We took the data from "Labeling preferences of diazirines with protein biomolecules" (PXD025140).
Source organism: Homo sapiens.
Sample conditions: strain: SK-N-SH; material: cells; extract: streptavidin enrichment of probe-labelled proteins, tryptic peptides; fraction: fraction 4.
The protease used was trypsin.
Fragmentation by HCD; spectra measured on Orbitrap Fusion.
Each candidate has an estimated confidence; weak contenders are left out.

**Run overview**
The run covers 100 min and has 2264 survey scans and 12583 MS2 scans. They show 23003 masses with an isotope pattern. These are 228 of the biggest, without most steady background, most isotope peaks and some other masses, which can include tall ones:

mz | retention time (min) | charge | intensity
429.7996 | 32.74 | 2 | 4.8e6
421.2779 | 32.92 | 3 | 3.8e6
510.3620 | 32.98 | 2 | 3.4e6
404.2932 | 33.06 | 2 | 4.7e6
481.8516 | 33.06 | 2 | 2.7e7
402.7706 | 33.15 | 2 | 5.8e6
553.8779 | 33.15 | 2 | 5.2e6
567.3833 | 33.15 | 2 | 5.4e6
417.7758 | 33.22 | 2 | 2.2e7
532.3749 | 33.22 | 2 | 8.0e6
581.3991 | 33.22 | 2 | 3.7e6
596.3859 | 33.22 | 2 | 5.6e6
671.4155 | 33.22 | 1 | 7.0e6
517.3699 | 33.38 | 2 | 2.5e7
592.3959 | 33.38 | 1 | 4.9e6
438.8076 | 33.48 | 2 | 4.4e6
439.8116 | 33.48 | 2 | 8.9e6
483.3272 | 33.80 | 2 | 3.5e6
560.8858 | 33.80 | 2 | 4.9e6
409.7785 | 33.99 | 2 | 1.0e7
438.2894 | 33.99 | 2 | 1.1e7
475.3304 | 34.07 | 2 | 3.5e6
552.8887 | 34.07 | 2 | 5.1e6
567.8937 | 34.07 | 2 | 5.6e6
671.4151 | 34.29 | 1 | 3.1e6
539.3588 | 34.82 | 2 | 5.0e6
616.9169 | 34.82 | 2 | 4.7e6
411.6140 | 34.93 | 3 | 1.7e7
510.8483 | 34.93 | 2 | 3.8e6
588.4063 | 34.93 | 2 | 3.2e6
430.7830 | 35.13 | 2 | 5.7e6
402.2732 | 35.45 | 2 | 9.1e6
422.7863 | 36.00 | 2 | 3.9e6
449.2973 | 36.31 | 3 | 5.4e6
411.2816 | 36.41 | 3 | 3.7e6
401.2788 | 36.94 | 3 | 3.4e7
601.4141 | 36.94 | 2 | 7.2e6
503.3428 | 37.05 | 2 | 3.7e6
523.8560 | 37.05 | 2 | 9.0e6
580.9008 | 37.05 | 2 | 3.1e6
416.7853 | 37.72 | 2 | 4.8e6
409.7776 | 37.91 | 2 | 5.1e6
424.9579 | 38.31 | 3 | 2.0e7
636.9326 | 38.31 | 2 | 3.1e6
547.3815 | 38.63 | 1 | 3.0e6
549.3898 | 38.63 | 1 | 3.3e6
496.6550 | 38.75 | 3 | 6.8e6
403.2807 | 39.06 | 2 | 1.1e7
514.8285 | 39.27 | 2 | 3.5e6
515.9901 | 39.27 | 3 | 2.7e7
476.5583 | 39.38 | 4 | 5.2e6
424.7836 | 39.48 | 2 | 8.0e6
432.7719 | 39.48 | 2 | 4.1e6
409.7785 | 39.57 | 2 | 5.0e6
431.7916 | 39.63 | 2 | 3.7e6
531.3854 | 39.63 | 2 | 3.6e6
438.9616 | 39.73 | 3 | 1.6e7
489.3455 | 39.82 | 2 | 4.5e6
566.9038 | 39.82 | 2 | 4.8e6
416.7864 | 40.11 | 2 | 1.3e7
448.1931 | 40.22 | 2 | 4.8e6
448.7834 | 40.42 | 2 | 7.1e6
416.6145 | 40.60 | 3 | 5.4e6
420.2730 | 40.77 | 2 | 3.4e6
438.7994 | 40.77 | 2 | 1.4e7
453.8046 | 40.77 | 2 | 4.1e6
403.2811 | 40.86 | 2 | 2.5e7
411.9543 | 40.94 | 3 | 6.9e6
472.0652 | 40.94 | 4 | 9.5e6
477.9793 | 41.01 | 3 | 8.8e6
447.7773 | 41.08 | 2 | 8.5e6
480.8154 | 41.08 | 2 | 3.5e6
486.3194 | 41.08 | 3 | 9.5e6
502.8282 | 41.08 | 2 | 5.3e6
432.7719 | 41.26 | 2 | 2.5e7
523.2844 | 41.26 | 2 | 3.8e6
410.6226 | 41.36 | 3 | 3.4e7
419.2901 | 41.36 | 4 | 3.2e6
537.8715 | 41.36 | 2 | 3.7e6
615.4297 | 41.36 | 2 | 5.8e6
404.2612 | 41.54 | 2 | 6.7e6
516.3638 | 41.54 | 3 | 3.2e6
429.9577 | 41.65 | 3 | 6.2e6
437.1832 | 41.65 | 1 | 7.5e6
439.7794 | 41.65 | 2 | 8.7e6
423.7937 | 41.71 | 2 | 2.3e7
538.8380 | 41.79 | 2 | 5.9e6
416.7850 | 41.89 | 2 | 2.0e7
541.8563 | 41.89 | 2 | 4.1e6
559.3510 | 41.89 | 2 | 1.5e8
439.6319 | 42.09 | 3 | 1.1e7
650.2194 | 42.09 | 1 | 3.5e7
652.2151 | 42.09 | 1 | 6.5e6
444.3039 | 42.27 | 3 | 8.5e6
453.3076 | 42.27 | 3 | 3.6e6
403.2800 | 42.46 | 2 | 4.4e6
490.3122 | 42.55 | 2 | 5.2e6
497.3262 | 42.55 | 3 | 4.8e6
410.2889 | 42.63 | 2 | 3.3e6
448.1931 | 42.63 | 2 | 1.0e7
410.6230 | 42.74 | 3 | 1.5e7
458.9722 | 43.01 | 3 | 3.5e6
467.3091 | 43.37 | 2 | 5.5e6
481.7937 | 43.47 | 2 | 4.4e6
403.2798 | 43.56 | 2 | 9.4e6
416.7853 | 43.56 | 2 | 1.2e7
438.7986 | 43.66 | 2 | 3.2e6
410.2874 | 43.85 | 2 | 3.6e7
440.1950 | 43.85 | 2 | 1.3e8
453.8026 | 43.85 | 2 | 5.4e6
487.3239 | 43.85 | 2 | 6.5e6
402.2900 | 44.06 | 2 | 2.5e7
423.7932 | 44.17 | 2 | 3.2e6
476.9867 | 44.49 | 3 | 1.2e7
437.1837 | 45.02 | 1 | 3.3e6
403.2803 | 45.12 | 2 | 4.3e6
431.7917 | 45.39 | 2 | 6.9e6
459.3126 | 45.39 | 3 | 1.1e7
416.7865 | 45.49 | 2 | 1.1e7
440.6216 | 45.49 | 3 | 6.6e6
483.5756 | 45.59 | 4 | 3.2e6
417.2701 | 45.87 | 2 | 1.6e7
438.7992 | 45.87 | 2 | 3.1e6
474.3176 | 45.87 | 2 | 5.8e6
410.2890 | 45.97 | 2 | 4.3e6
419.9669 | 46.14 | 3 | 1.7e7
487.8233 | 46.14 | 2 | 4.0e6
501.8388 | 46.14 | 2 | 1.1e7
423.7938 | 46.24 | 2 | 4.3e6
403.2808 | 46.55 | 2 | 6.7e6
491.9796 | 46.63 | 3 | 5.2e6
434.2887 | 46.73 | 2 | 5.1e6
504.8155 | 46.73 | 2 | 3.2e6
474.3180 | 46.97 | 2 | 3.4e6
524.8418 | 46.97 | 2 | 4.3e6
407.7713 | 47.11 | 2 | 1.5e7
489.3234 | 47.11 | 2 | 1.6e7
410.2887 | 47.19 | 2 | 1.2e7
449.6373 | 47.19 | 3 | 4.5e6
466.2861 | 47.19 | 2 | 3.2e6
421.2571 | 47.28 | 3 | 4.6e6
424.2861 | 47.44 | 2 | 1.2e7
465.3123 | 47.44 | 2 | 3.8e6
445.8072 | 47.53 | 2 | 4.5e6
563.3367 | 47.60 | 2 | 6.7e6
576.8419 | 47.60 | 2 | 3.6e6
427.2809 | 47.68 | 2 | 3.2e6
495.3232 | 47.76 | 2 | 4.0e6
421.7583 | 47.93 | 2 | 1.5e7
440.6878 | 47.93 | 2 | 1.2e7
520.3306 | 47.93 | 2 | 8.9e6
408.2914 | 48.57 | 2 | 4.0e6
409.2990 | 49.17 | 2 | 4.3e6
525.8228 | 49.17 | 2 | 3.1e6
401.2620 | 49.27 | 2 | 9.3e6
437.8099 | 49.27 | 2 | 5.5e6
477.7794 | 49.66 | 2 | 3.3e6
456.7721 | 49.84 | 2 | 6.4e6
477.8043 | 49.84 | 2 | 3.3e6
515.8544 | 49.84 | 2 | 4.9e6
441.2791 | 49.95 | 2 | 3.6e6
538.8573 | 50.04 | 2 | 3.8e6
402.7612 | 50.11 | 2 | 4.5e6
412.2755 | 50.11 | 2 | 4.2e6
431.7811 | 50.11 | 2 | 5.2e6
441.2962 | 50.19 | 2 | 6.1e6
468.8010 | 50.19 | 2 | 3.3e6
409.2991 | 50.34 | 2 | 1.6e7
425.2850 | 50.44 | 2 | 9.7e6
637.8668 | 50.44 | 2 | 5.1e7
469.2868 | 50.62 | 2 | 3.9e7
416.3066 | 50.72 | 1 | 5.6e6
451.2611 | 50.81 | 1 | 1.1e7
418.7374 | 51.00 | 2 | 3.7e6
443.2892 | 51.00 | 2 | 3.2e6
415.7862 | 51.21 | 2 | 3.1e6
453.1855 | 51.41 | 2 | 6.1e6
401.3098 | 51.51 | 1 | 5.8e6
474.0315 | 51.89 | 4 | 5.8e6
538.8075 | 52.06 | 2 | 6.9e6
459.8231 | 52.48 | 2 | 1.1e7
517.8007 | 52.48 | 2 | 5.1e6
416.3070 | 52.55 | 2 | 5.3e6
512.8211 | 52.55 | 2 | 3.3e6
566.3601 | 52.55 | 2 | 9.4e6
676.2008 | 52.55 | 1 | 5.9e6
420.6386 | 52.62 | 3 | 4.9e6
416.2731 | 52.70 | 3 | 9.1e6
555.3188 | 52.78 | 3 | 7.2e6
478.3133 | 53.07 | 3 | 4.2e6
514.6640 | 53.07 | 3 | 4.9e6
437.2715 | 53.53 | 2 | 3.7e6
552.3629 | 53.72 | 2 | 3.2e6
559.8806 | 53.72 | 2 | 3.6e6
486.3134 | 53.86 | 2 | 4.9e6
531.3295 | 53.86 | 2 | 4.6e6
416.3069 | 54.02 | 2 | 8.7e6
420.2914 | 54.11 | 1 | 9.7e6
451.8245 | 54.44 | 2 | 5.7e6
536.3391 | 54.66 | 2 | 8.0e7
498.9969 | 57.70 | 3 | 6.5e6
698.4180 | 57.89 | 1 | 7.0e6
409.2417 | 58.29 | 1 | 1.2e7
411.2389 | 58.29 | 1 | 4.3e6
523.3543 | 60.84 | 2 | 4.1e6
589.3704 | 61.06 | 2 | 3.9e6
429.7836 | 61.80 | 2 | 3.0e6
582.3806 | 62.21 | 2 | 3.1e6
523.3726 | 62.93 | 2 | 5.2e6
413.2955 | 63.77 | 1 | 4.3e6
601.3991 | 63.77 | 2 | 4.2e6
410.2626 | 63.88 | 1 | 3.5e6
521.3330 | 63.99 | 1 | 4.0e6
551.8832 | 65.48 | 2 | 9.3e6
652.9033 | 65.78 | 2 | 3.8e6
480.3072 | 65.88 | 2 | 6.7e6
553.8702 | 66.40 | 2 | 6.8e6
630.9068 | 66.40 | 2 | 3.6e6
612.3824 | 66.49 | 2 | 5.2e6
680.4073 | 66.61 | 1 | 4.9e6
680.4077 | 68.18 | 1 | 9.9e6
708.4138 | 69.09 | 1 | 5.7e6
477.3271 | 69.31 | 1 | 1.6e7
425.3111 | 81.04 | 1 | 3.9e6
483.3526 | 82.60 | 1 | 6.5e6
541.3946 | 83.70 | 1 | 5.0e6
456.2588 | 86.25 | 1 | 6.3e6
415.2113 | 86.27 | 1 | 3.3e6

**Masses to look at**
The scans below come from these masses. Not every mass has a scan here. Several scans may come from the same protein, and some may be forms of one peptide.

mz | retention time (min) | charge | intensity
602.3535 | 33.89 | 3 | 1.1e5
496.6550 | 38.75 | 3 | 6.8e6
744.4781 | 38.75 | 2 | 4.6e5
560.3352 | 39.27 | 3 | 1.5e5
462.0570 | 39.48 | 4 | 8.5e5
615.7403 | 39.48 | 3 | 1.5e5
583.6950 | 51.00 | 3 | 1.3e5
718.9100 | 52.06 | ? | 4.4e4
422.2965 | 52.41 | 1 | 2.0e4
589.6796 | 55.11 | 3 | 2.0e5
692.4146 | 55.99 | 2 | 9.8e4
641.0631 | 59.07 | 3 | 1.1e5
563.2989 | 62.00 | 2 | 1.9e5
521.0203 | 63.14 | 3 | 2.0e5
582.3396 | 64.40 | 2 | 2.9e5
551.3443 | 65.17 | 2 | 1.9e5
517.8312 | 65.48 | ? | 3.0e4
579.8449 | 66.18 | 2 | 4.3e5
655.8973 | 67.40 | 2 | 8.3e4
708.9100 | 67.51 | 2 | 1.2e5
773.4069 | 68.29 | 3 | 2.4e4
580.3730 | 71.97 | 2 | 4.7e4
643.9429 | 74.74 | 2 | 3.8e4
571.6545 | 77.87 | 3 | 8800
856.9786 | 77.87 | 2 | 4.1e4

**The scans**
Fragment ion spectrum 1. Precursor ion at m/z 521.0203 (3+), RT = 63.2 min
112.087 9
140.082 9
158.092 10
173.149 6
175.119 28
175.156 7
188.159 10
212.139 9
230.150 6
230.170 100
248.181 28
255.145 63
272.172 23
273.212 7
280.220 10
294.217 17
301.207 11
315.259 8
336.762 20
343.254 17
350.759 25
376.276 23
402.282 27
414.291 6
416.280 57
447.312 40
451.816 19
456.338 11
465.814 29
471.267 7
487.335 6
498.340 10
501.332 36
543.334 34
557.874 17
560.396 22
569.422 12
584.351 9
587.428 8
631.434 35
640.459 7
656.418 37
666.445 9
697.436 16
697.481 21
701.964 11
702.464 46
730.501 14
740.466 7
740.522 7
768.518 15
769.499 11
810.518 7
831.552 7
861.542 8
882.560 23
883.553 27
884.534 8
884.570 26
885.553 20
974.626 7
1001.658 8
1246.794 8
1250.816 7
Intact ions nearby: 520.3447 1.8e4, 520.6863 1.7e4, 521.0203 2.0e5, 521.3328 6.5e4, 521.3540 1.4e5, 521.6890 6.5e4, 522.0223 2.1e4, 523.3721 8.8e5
Match: [TMT6plex]-K[TMT6plex]LMVALAK[TMT6plex]
Match confidence: 0.99
Competing matches: none
From: Annexin A2 (ANXA2, P07355) (or a close relative)
Assignments: 376.276 y1 | 447.312 y2 | 560.396 y3 | 631.434 y4 | 730.501 y5 | 861.542 y6 | 974.626 y7 | 587.428 b1 | 294.217 b1^2+ | 350.759 b2^2+ | 831.552 b3 | 416.280 b3^2+ | 465.814 b4^2+ | 1001.658 b5 | 501.332 b5^2+ | 557.874 b6^2+ | 230.170 intact tag

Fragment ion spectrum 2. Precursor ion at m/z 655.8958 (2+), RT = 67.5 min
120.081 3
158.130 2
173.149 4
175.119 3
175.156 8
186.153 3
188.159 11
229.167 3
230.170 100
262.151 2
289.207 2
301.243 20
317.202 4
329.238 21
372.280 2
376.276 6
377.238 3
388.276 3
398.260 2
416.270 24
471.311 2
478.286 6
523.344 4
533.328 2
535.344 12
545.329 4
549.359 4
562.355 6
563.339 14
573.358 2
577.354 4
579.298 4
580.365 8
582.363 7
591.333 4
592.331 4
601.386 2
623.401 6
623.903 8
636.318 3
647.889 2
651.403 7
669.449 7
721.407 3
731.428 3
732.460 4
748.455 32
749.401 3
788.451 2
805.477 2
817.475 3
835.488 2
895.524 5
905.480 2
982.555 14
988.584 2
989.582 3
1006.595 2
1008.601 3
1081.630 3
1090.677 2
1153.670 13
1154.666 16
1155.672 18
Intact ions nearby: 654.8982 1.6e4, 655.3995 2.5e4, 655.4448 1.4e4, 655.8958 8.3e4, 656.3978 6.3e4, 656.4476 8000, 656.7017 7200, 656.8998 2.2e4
Match: [TMT6plex]-VSFPAGK[TMT6plex]F
Match confidence: 0.99
Competing matches: none
From: Putative phospholipase B-like 2 (PLBD2, Q8NHP8)
Assignments: 523.344 y2 | 580.365 y3 | 651.403 y4 | 748.455 y5 | 895.524 y6 | 982.555 y7 | 329.238 b1 | 416.270 b2 | 563.339 b3 | 731.428 b5 | 788.451 b6 | 573.358 b7^2+ | 562.355 y3-H2O | 398.260 b2-H2O | 545.329 b3-H2O | 301.243 a1 | 388.276 a2 | 535.344 a3 | 120.081 immonium F | 230.170 intact tag

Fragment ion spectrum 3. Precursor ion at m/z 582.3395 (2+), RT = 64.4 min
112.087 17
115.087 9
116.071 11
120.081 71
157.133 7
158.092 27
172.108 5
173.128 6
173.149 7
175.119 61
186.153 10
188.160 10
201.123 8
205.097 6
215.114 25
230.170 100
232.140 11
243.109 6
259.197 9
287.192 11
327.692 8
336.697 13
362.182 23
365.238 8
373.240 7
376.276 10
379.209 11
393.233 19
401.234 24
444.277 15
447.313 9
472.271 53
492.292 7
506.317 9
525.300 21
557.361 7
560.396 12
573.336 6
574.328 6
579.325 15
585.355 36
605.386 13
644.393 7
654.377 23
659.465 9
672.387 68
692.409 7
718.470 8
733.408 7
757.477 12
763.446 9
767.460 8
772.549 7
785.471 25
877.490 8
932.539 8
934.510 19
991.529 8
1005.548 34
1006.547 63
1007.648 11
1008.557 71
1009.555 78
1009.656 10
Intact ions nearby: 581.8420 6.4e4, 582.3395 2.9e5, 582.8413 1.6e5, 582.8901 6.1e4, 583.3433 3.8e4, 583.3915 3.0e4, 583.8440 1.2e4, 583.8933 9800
Match: [TMT6plex]-GNAISLFGR
Match confidence: 0.99
Competing matches: none
From: Acetyl-CoA carboxylase 1 (ACACA, Q13085)
Assignments: 175.119 y1 | 232.140 y2 | 379.209 y3 | 492.292 y4 | 579.325 y5 | 692.409 y6 | 763.446 y7 | 877.490 y8 | 287.192 b1 | 401.234 b2 | 472.271 b3 | 585.355 b4 | 672.387 b5 | 785.471 b6 | 932.539 b7 | 158.092 y1-NH3 | 215.114 y2-NH3 | 362.182 y3-NH3 | 654.377 b5-H2O | 767.460 b6-H2O | 259.197 a1 | 373.240 a2 | 444.277 a3 | 557.361 a4 | 644.393 a5 | 757.477 a6 | 573.336 p-H2O^2+ | 173.128 int IS-CO | 201.123 int IS | 205.097 int FG | 112.087 immonium R-NH3 | 120.081 immonium F | 230.170 intact tag

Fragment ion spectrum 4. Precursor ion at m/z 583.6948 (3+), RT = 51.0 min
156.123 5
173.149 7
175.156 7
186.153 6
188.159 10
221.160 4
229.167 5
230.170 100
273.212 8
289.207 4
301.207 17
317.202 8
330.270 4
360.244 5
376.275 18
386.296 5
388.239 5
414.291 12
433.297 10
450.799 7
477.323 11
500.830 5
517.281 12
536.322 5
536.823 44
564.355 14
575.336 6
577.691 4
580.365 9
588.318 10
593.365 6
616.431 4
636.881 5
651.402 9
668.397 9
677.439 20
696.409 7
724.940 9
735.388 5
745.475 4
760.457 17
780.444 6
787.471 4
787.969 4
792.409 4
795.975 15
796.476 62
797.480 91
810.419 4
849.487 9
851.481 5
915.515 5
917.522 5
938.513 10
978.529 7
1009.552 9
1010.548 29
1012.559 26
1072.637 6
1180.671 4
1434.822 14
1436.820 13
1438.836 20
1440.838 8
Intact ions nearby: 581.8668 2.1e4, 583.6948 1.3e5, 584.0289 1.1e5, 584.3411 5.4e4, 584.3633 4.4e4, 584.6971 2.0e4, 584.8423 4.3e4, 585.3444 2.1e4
Match: [TMT6plex]-AIK[TMT6plex]EGDLSTK[TMT6plex]
Match confidence: 0.99
Competing matches: none
From: Protein-glutamine gamma-glutamyltransferase 2 (TGM2, P21980)
Assignments: 376.275 y1 | 477.323 y2 | 564.355 y3 | 677.439 y4 | 849.487 y6 | 978.529 y7 | 668.397 y8^2+ | 724.940 y9^2+ | 301.207 b1 | 414.291 b2 | 450.799 b4^2+ | 1072.637 b6 | 536.823 b6^2+ | 593.365 b7^2+ | 636.881 b8^2+ | 273.212 a1 | 386.296 a2 | 577.691 p-H2O^3+ | 230.170 intact tag

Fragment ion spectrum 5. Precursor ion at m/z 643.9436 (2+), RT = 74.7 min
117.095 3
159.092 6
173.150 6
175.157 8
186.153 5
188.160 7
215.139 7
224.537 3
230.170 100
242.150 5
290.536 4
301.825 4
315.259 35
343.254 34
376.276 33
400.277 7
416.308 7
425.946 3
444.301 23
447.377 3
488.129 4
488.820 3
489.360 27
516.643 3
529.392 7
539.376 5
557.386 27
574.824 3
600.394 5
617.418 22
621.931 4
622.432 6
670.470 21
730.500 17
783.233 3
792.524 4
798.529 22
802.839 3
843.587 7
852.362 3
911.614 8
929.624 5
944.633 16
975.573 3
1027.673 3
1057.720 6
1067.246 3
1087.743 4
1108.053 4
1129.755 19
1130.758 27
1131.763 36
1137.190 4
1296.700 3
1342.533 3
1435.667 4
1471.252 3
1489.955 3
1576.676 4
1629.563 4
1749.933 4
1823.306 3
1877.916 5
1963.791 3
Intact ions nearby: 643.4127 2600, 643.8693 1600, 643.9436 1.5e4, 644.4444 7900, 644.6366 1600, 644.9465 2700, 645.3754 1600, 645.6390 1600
Match: [TMT6plex]-LTLLQLK[TMT6plex]
Match confidence: 0.99
Competing matches: none
From: Putative phospholipase B-like 2 (PLBD2, Q8NHP8)
Assignments: 376.276 y1 | 489.360 y2 | 617.418 y3 | 730.500 y4 | 843.587 y5 | 944.633 y6 | 343.254 b1 | 444.301 b2 | 557.386 b3 | 670.470 b4 | 798.529 b5 | 911.614 b6 | 600.394 y3-NH3 | 539.376 b3-H2O | 315.259 a1 | 416.308 a2 | 529.392 a3 | 215.139 int TL | 242.150 int LQ | 230.170 intact tag

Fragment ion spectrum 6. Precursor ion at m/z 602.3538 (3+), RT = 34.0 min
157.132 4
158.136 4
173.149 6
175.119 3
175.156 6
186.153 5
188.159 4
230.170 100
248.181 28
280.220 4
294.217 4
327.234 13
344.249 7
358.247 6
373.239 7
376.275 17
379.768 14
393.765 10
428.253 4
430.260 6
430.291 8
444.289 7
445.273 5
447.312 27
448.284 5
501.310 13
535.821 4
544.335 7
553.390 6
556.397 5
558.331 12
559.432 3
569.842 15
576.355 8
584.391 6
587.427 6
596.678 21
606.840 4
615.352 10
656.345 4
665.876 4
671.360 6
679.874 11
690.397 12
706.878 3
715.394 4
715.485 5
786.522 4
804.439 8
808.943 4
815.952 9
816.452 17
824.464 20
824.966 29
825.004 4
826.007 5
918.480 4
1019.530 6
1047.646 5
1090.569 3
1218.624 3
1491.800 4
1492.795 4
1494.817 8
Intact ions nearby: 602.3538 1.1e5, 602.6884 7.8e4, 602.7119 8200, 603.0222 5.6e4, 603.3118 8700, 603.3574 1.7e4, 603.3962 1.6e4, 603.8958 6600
Match: [TMT6plex]-K[TMT6plex]QATNNNEAK[TMT6plex]
Match confidence: 0.99
Competing matches: none
From: Retinol dehydrogenase 10 (RDH10, Q8IZV5)
Assignments: 376.275 y1 | 447.312 y2 | 576.355 y3 | 690.397 y4 | 804.439 y5 | 918.480 y6 | 1019.530 y7 | 1090.569 y8 | 1218.624 y9 | 587.427 b1 | 294.217 b1^2+ | 715.485 b2 | 358.247 b2^2+ | 786.522 b3 | 393.765 b3^2+ | 444.289 b4^2+ | 501.310 b5^2+ | 558.331 b6^2+ | 615.352 b7^2+ | 679.874 b8^2+ | 715.394 b9^2+ | 606.840 b7-NH3^2+ | 671.360 b8-NH3^2+ | 706.878 b9-NH3^2+ | 559.432 a1 | 596.678 p-NH3^3+ | 230.170 intact tag

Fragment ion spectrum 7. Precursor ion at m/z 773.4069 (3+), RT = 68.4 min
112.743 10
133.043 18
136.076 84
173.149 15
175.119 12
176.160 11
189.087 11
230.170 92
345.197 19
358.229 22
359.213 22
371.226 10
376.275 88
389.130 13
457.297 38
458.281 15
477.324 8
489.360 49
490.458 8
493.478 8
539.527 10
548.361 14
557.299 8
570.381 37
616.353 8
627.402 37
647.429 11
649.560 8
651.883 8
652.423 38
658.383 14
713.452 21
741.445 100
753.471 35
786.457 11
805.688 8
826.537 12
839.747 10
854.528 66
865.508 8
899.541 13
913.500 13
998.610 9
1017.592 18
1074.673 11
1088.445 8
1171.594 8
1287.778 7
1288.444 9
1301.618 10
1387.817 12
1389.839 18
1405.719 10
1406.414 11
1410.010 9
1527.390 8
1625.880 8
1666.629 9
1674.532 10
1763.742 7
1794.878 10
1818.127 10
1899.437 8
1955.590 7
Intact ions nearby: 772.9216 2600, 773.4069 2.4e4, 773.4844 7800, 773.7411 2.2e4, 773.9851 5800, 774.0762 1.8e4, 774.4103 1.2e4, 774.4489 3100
Match: [TMT6plex]-QVLGNLYSEGDC[Carbamidomethyl]TYLK[TMT6plex]
Match confidence: 0.99
Competing matches: none
From: Methylcrotonoyl-CoA carboxylase subunit alpha, mitochondrial (MCCC1, Q96RQ3)
Assignments: 376.275 y1 | 489.360 y2 | 652.423 y3 | 753.471 y4 | 913.500 y5 | 1301.618 y9 | 358.229 b1 | 457.297 b2 | 570.381 b3 | 627.402 b4 | 741.445 b5 | 854.528 b6 | 1017.592 b7 | 1405.719 b11 | 713.452 a5 | 826.537 a6 | 389.130 int SEGD | 133.043 immonium C(cam) | 136.076 immonium Y | 230.170 intact tag

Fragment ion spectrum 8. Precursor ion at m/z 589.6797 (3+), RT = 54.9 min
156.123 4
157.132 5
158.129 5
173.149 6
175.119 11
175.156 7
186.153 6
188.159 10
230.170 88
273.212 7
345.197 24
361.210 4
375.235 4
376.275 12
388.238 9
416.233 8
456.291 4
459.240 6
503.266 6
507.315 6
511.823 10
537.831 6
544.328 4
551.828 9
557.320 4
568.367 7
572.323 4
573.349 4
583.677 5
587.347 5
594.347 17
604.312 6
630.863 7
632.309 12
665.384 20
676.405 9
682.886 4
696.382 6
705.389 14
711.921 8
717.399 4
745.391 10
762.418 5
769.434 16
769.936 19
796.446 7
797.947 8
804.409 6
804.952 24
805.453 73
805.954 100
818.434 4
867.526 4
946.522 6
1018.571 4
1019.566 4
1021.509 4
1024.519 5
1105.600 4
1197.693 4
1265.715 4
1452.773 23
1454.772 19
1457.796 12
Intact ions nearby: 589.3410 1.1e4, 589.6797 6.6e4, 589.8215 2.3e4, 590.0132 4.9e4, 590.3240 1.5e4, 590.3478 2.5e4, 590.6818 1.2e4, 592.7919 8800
Match: [TMT6plex]-DASELK[TMT6plex]ASMK[TMT6plex]
Match confidence: 0.99
Competing matches: none
From: Annexin A2 (ANXA2, P07355) (or a close relative)
Assignments: 376.275 y1 | 507.315 y2 | 594.347 y3 | 665.384 y4 | 511.823 y5^2+ | 568.367 y6^2+ | 676.405 y8^2+ | 711.921 y9^2+ | 345.197 b1 | 416.233 b2 | 503.266 b3 | 632.309 b4 | 745.391 b5 | 551.828 b6^2+ | 587.347 b7^2+ | 630.863 b8^2+ | 696.382 b9^2+ | 388.238 a2 | 604.312 a4 | 717.399 a5 | 583.677 p-H2O^3+ | 230.170 intact tag

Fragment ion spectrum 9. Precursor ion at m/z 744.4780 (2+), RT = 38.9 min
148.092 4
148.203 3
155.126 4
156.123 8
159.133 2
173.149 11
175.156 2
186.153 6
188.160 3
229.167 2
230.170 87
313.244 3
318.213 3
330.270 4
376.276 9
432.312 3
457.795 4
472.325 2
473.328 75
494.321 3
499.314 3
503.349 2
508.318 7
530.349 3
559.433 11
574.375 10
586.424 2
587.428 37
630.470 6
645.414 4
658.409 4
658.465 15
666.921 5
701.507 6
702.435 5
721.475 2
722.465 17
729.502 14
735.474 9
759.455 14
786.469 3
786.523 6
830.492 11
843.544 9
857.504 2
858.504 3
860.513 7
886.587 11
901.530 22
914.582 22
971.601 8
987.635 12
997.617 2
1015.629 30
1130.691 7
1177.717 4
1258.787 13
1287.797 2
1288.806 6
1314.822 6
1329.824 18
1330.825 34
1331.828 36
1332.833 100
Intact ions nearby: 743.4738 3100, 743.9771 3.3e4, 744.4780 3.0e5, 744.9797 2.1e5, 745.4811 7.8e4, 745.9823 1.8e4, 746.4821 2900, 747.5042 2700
Match: [TMT6plex]-K[TMT6plex]AAGGATPK[TMT6plex]
Match confidence: 0.99
Competing matches: none
From: Histone H1.2 (H1-2, P16403)
Assignments: 376.276 y1 | 473.328 y2 | 574.375 y3 | 645.414 y4 | 702.435 y5 | 759.455 y6 | 830.492 y7 | 901.530 y8 | 587.428 b1 | 658.465 b2 | 729.502 b3 | 786.523 b4 | 843.544 b5 | 914.582 b6 | 457.795 b6^2+ | 1015.629 b7 | 508.318 b7^2+ | 997.617 b7-H2O | 499.314 b7-H2O^2+ | 559.433 a1 | 630.470 a2 | 701.507 a3 | 886.587 a6 | 987.635 a7 | 735.474 p-H2O^2+ | 230.170 intact tag

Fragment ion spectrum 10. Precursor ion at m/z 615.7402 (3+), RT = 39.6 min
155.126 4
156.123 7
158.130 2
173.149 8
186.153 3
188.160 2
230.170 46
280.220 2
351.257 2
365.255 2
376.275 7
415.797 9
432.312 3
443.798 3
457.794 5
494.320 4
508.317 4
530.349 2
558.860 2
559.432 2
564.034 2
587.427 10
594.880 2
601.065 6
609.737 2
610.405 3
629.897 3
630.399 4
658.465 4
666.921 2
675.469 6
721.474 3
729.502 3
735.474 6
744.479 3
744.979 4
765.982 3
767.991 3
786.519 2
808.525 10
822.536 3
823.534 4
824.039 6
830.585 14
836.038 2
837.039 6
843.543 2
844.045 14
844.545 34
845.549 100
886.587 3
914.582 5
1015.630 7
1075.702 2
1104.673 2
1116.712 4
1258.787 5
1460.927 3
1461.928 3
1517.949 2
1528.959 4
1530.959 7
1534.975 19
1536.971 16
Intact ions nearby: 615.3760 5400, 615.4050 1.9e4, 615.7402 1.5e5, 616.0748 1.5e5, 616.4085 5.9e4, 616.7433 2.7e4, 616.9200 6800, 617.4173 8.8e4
Against scan 9, this peptide measures about 357.26 Da heavier. Recurring here: that scan's b3, b4, b5, b6, b6^2+, b7, b7^2+ and y1. Moved by the same mass: that scan's y2 to 830.585 (y3 here), y6 to 1116.712 (y7 here), y8 to 1258.787 (y9 here).
Match: [TMT6plex]-K[TMT6plex]AAGGATPK[TMT6plex]K[TMT6plex]
Match confidence: 0.99
Competing matches: none
From: Histone H1.2 (H1-2, P16403)
Assignments: 376.275 y1 | 830.585 y3 | 415.797 y3^2+ | 530.349 y6^2+ | 1116.712 y7 | 558.860 y7^2+ | 1258.787 y9 | 629.897 y9^2+ | 587.427 b1 | 658.465 b2 | 729.502 b3 | 365.255 b3^2+ | 786.519 b4 | 843.543 b5 | 914.582 b6 | 457.794 b6^2+ | 1015.630 b7 | 508.317 b7^2+ | 735.474 b9^2+ | 559.432 a1 | 886.587 a6 | 609.737 p-H2O^3+ | 230.170 intact tag | 630.399 y9^2+ 13C

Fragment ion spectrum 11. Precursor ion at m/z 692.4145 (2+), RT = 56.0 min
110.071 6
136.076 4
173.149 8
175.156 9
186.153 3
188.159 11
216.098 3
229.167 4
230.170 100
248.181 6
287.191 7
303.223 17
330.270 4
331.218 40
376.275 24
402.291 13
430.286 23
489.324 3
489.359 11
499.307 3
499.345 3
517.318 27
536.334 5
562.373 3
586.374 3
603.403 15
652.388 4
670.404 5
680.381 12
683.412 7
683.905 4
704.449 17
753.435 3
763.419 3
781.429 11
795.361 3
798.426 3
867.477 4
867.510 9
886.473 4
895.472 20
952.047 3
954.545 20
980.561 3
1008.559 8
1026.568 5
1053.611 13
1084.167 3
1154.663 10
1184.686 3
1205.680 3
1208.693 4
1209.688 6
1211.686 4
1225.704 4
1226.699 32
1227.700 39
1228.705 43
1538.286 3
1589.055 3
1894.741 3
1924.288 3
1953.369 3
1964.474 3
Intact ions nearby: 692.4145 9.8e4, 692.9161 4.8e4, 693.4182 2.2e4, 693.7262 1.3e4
Match: [TMT6plex]-TVSYTNLK[TMT6plex]
Match confidence: 0.99
Competing matches: none
From: Discoidin domain-containing receptor 2 (DDR2, Q16832)
Assignments: 376.275 y1 | 489.359 y2 | 603.403 y3 | 704.449 y4 | 867.510 y5 | 954.545 y6 | 1053.611 y7 | 331.218 b1 | 430.286 b2 | 517.318 b3 | 680.381 b4 | 781.429 b5 | 895.472 b6 | 1008.559 b7 | 586.374 y3-NH3 | 499.307 b3-H2O | 763.419 b5-H2O | 303.223 a1 | 402.291 a2 | 489.324 a3 | 652.388 a4 | 753.435 a5 | 867.477 a6 | 980.561 a7 | 683.412 p-H2O^2+ | 683.905 p-NH3^2+ | 216.098 int TN | 136.076 immonium Y | 230.170 intact tag

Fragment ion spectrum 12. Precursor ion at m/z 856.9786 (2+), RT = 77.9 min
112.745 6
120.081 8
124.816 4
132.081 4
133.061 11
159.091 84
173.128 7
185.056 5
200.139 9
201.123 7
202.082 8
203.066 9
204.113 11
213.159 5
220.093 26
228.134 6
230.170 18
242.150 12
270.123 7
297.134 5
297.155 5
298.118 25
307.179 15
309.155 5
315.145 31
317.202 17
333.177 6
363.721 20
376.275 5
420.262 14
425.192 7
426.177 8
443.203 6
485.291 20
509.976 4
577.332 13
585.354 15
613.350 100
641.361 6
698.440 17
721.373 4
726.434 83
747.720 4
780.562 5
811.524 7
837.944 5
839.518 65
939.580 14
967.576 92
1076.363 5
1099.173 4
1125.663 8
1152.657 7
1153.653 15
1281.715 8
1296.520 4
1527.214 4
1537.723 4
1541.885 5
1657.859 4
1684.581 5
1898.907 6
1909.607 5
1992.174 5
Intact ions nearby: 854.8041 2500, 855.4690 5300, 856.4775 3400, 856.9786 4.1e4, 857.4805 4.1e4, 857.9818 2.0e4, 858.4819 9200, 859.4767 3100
Match: [TMT6plex]-SPAQILQWQVLSN
Match confidence: 0.99
Competing matches: none
From: Kappa-casein (CSN3, P02668, Bos taurus), a common contaminant
Assignments: 133.061 y1 | 220.093 y2 | 333.177 y3 | 317.202 b1 | 485.291 b3 | 613.350 b4 | 726.434 b5 | 839.518 b6 | 967.576 b7 | 1153.653 b8 | 1281.715 b9 | 202.082 y2-H2O | 203.066 y2-NH3 | 585.354 a4 | 698.440 a5 | 811.524 a6 | 939.580 a7 | 1125.663 a8 | 173.128 int LS-CO | 200.139 int QV-CO | 201.123 int LS | 213.159 int VL | 228.134 int QV | 242.150 int QI | 297.155 int PAQ | 315.145 int QW | 443.203 int QWQ | 159.091 immonium W | 230.170 intact tag

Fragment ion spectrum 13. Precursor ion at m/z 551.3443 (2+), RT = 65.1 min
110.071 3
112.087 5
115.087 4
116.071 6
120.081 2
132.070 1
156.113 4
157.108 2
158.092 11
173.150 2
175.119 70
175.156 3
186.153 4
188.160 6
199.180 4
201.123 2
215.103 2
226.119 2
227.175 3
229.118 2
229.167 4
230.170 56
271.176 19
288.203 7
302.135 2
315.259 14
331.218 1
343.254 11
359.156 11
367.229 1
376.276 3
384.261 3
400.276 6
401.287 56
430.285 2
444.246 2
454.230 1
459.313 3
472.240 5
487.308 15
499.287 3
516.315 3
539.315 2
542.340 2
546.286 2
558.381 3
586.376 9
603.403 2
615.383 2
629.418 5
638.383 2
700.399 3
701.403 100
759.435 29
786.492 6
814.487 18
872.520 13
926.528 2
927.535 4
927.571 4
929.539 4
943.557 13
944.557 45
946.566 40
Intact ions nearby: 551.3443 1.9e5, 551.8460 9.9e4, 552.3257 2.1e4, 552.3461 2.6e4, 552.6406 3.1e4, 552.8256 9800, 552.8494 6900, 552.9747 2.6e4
Match: [TMT6plex]-IGSVDILR
Match confidence: 0.99
Competing matches: none
From: Protein-glutamine gamma-glutamyltransferase 2 (TGM2, P21980)
Assignments: 175.119 y1 | 288.203 y2 | 401.287 y3 | 516.315 y4 | 615.383 y5 | 759.435 y7 | 343.254 b1 | 400.276 b2 | 487.308 b3 | 586.376 b4 | 701.403 b5 | 814.487 b6 | 927.571 b7 | 157.108 y1-H2O | 158.092 y1-NH3 | 271.176 y2-NH3 | 384.261 y3-NH3 | 499.287 y4-NH3 | 315.259 a1 | 459.313 a3 | 558.381 a4 | 786.492 a6 | 542.340 p-H2O^2+ | 199.180 int IL-CO | 201.123 int DI-CO | 215.103 int VD | 227.175 int IL | 229.118 int DI | 302.135 int SVD | 359.156 int GSVD | 112.087 immonium R-NH3 | 230.170 intact tag

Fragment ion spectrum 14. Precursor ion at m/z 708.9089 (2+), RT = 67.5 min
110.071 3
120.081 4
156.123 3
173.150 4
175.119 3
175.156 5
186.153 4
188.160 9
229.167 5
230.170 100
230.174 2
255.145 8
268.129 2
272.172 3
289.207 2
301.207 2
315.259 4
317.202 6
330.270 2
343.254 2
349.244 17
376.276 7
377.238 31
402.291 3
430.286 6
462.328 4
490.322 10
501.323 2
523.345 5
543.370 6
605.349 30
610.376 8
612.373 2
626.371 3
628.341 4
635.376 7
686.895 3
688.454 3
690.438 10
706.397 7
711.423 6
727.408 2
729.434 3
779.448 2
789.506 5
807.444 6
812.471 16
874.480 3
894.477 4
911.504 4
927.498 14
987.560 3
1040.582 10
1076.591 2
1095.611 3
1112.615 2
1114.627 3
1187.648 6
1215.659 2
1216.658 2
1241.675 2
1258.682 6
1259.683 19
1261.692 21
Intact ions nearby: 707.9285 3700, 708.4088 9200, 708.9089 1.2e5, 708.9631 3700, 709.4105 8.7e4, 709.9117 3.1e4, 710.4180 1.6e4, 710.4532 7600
Match: [TMT6plex]-FIDTTSK[TMT6plex]F
Match confidence: 0.99
Competing matches: none
From: Large ribosomal subunit protein uL3 (RPL3, P39023) (or a close relative)
Assignments: 523.345 y2 | 610.376 y3 | 711.423 y4 | 812.471 y5 | 927.498 y6 | 1040.582 y7 | 377.238 b1 | 490.322 b2 | 605.349 b3 | 706.397 b4 | 807.444 b5 | 894.477 b6 | 626.371 b7^2+ | 349.244 a1 | 462.328 a2 | 779.448 a5 | 120.081 immonium F | 230.170 intact tag

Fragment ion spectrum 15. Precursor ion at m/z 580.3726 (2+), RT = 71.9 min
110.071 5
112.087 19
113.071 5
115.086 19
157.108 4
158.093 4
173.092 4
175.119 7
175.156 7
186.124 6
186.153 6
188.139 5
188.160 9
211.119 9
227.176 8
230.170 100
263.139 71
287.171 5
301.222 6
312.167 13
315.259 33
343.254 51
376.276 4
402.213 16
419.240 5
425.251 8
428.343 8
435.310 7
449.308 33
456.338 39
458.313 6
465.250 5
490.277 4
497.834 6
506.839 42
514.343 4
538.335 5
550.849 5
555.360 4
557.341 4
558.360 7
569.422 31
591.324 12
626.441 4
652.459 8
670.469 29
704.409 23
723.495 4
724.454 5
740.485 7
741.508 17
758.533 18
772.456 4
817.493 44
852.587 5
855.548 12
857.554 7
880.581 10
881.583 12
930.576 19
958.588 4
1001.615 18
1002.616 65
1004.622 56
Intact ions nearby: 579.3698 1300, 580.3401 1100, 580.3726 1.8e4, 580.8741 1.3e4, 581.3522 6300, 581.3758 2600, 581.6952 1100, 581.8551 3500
Match: [TMT6plex]-IILTARPF
Match confidence: 0.99
Competing matches: none
From: Neutral alpha-glucosidase AB (GANAB, Q14697)
Assignments: 263.139 y2 | 419.240 y3 | 490.277 y4 | 591.324 y5 | 704.409 y6 | 817.493 y7 | 343.254 b1 | 456.338 b2 | 569.422 b3 | 670.469 b4 | 741.508 b5 | 449.308 b6^2+ | 497.834 b7^2+ | 402.213 y3-NH3 | 652.459 b4-H2O | 723.495 b5-H2O | 880.581 b6-NH3 | 315.259 a1 | 428.343 a2 | 173.092 int TA | 227.176 int IL | 112.087 immonium R-NH3 | 230.170 intact tag

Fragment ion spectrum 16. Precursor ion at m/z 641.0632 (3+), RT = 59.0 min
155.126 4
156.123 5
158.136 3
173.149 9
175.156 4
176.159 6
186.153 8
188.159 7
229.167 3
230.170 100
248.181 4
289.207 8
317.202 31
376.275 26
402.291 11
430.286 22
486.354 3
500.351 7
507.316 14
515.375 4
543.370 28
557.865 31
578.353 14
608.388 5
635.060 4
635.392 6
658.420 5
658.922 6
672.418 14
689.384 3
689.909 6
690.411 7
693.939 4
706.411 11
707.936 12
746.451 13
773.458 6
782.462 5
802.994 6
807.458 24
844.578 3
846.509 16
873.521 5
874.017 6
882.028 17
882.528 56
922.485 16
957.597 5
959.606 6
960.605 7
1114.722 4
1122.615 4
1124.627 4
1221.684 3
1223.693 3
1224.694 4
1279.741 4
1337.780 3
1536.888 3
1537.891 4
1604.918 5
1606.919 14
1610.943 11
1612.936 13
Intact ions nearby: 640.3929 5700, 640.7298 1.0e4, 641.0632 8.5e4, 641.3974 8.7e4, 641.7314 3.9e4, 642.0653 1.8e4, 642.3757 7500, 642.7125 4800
Match: [TMT6plex]-SILVK[TMT6plex]DTQAMK[TMT6plex]
Match confidence: 0.99
Competing matches: none
From: Pyruvate carboxylase, mitochondrial (PC, P11498)
Assignments: 376.275 y1 | 507.316 y2 | 578.353 y3 | 706.411 y4 | 807.458 y5 | 922.485 y6 | 1279.741 y7 | 689.909 y8^2+ | 746.451 y9^2+ | 802.994 y10^2+ | 317.202 b1 | 430.286 b2 | 543.370 b3 | 500.351 b5^2+ | 1114.722 b6 | 557.865 b6^2+ | 608.388 b7^2+ | 672.418 b8^2+ | 707.936 b9^2+ | 773.458 b10^2+ | 689.384 y4-NH3 | 289.207 a1 | 402.291 a2 | 515.375 a3 | 635.060 p-H2O^3+ | 635.392 p-NH3^3+ | 230.170 intact tag | 690.411 y8^2+ 13C

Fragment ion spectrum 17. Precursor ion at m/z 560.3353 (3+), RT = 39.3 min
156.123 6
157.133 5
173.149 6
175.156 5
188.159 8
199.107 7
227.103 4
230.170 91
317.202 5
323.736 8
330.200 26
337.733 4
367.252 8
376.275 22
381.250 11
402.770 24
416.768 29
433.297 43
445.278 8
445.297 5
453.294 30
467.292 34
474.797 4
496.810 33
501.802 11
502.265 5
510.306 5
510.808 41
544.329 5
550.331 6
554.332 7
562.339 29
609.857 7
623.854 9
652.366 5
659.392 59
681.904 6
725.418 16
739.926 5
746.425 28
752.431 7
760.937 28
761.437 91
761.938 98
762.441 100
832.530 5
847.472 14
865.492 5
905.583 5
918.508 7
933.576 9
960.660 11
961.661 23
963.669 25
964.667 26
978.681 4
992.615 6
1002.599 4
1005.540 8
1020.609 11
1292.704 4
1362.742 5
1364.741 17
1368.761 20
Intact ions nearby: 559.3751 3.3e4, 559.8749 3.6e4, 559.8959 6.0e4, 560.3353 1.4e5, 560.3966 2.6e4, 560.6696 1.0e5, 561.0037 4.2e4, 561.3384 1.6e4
Match: [TMT6plex]-SK[TMT6plex]SATSPEGK[TMT6plex]
Match confidence: 0.99
Competing matches: none
From: Elongation factor 2 (EEF2, P13639)
Assignments: 376.275 y1 | 433.297 y2 | 562.339 y3 | 659.392 y4 | 330.200 y4^2+ | 746.425 y5 | 847.472 y6 | 918.508 y7 | 1005.540 y8 | 681.904 y9^2+ | 317.202 b1 | 337.733 b2^2+ | 381.250 b3^2+ | 832.530 b4 | 416.768 b4^2+ | 933.576 b5 | 467.292 b5^2+ | 1020.609 b6 | 510.808 b6^2+ | 623.854 b8^2+ | 652.366 b9^2+ | 544.329 y3-H2O | 1002.599 b6-H2O | 501.802 b6-H2O^2+ | 550.331 b7-H2O^2+ | 905.583 a5 | 992.615 a6 | 554.332 p-H2O^3+ | 230.170 intact tag

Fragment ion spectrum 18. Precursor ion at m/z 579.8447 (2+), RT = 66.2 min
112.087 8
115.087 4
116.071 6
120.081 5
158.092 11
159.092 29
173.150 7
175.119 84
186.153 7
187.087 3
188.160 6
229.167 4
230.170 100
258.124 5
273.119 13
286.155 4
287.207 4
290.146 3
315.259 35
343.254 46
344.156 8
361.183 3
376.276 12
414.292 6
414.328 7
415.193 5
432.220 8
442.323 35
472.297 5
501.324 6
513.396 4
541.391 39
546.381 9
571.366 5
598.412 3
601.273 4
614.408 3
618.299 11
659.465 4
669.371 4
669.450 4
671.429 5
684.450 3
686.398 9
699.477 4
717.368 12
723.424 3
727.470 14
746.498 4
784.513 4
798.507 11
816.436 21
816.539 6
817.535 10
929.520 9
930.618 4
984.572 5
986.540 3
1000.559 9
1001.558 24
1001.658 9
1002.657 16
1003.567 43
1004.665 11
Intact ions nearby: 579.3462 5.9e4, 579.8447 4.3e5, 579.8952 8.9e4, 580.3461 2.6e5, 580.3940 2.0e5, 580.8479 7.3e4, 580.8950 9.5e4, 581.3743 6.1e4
Match: [TMT6plex]-LVVWAADR
Match confidence: 0.99
Competing matches: none
From: Methylcrotonoyl-CoA carboxylase subunit alpha, mitochondrial (MCCC1, Q96RQ3)
Assignments: 175.119 y1 | 290.146 y2 | 361.183 y3 | 432.220 y4 | 618.299 y5 | 717.368 y6 | 816.436 y7 | 343.254 b1 | 442.323 b2 | 541.391 b3 | 727.470 b4 | 798.507 b5 | 984.572 b7 | 158.092 y1-NH3 | 273.119 y2-NH3 | 344.156 y3-NH3 | 415.193 y4-NH3 | 601.273 y5-NH3 | 315.259 a1 | 414.328 a2 | 513.396 a3 | 699.477 a4 | 258.124 int WA | 286.155 int VW | 112.087 immonium R-NH3 | 159.092 immonium W | 230.170 intact tag

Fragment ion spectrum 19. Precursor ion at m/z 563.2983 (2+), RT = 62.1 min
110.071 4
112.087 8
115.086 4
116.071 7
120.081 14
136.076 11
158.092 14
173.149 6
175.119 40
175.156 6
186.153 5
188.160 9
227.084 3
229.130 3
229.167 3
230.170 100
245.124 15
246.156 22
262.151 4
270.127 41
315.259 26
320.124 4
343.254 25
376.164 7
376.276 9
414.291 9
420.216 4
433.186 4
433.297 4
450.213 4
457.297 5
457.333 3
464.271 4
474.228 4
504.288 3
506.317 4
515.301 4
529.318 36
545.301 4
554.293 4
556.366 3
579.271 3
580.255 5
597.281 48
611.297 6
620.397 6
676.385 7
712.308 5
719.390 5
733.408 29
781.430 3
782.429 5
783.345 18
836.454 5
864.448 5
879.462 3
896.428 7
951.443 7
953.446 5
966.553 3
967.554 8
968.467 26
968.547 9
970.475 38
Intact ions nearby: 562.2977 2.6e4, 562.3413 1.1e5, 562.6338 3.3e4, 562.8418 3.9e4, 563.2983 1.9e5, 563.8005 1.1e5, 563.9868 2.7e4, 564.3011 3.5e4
Match: [TMT6plex]-IADFGMSR
Match confidence: 0.99
Competing matches: none
From: Discoidin domain-containing receptor 2 (DDR2, Q16832) (or a close relative)
Assignments: 175.119 y1 | 262.151 y2 | 450.213 y4 | 597.281 y5 | 712.308 y6 | 783.345 y7 | 343.254 b1 | 414.291 b2 | 529.318 b3 | 676.385 b4 | 733.408 b5 | 864.448 b6 | 158.092 y1-NH3 | 245.124 y2-NH3 | 376.164 y3-NH3 | 433.186 y4-NH3 | 579.271 y5-H2O | 580.255 y5-NH3 | 315.259 a1 | 836.454 a6 | 554.293 p-H2O^2+ | 320.124 int DFG | 112.087 immonium R-NH3 | 120.081 immonium F | 230.170 intact tag

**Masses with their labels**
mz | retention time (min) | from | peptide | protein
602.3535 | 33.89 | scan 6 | [TMT6plex]-K[TMT6plex]QATNNNEAK[TMT6plex] | RDH10
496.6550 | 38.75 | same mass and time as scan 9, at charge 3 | [TMT6plex]-K[TMT6plex]AAGGATPK[TMT6plex] | H1-2
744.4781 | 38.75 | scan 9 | [TMT6plex]-K[TMT6plex]AAGGATPK[TMT6plex] | H1-2
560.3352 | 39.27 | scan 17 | [TMT6plex]-SK[TMT6plex]SATSPEGK[TMT6plex] | EEF2
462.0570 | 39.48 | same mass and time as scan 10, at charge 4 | [TMT6plex]-K[TMT6plex]AAGGATPK[TMT6plex]K[TMT6plex] | H1-2
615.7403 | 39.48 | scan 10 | [TMT6plex]-K[TMT6plex]AAGGATPK[TMT6plex]K[TMT6plex] | H1-2
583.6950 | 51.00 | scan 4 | [TMT6plex]-AIK[TMT6plex]EGDLSTK[TMT6plex] | TGM2
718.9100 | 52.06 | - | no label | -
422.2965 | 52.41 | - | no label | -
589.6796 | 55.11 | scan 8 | [TMT6plex]-DASELK[TMT6plex]ASMK[TMT6plex] | ANXA2 (or a close relative)
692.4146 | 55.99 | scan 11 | [TMT6plex]-TVSYTNLK[TMT6plex] | DDR2
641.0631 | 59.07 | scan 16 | [TMT6plex]-SILVK[TMT6plex]DTQAMK[TMT6plex] | PC
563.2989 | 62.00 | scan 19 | [TMT6plex]-IADFGMSR | DDR2 (or a close relative)
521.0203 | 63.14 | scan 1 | [TMT6plex]-K[TMT6plex]LMVALAK[TMT6plex] | ANXA2 (or a close relative)
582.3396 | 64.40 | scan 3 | [TMT6plex]-GNAISLFGR | ACACA
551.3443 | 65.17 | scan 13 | [TMT6plex]-IGSVDILR | TGM2
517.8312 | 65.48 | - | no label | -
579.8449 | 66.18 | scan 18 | [TMT6plex]-LVVWAADR | MCCC1
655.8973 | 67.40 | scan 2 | [TMT6plex]-VSFPAGK[TMT6plex]F | PLBD2
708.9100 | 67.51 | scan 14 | [TMT6plex]-FIDTTSK[TMT6plex]F | RPL3 (or a close relative)
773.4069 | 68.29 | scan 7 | [TMT6plex]-QVLGNLYSEGDC[Carbamidomethyl]TYLK[TMT6plex] | MCCC1
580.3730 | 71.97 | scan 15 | [TMT6plex]-IILTARPF | GANAB
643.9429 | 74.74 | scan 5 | [TMT6plex]-LTLLQLK[TMT6plex] | PLBD2
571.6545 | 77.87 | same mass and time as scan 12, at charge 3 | [TMT6plex]-SPAQILQWQVLSN | CSN3 of Bos taurus, a contaminant
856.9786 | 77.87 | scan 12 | [TMT6plex]-SPAQILQWQVLSN | CSN3 of Bos taurus, a contaminant

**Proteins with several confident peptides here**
- Scans 1 and 8: 2 peptides of Annexin A2 (ANXA2, P07355). These scans cover residues 110-119 and 169-176 of its 339 residues. Each could also come from a close relative.
- Scans 2 and 5: 2 peptides of Putative phospholipase B-like 2 (PLBD2, Q8NHP8). These scans cover residues 184-190 and 200-207 of its 589 residues.
- Scans 4 and 13: 2 peptides of Protein-glutamine gamma-glutamyltransferase 2 (TGM2, P21980). These scans cover residues 255-262 and 378-387 of its 687 residues.
- Scans 7 and 18: 2 peptides of Methylcrotonoyl-CoA carboxylase subunit alpha, mitochondrial (MCCC1, Q96RQ3). These scans cover residues 437-444 and 584-599 of its 725 residues.
- Scans 9 and 10: 2 peptides of Histone H1.2 (H1-2, P16403). These scans cover residues 140-149 of its 213 residues.
- Scans 11 and 19: 2 peptides of Discoidin domain-containing receptor 2 (DDR2, Q16832). These scans cover residues 681-688 and 726-733 of its 855 residues. 1 of the peptides could also come from a close relative.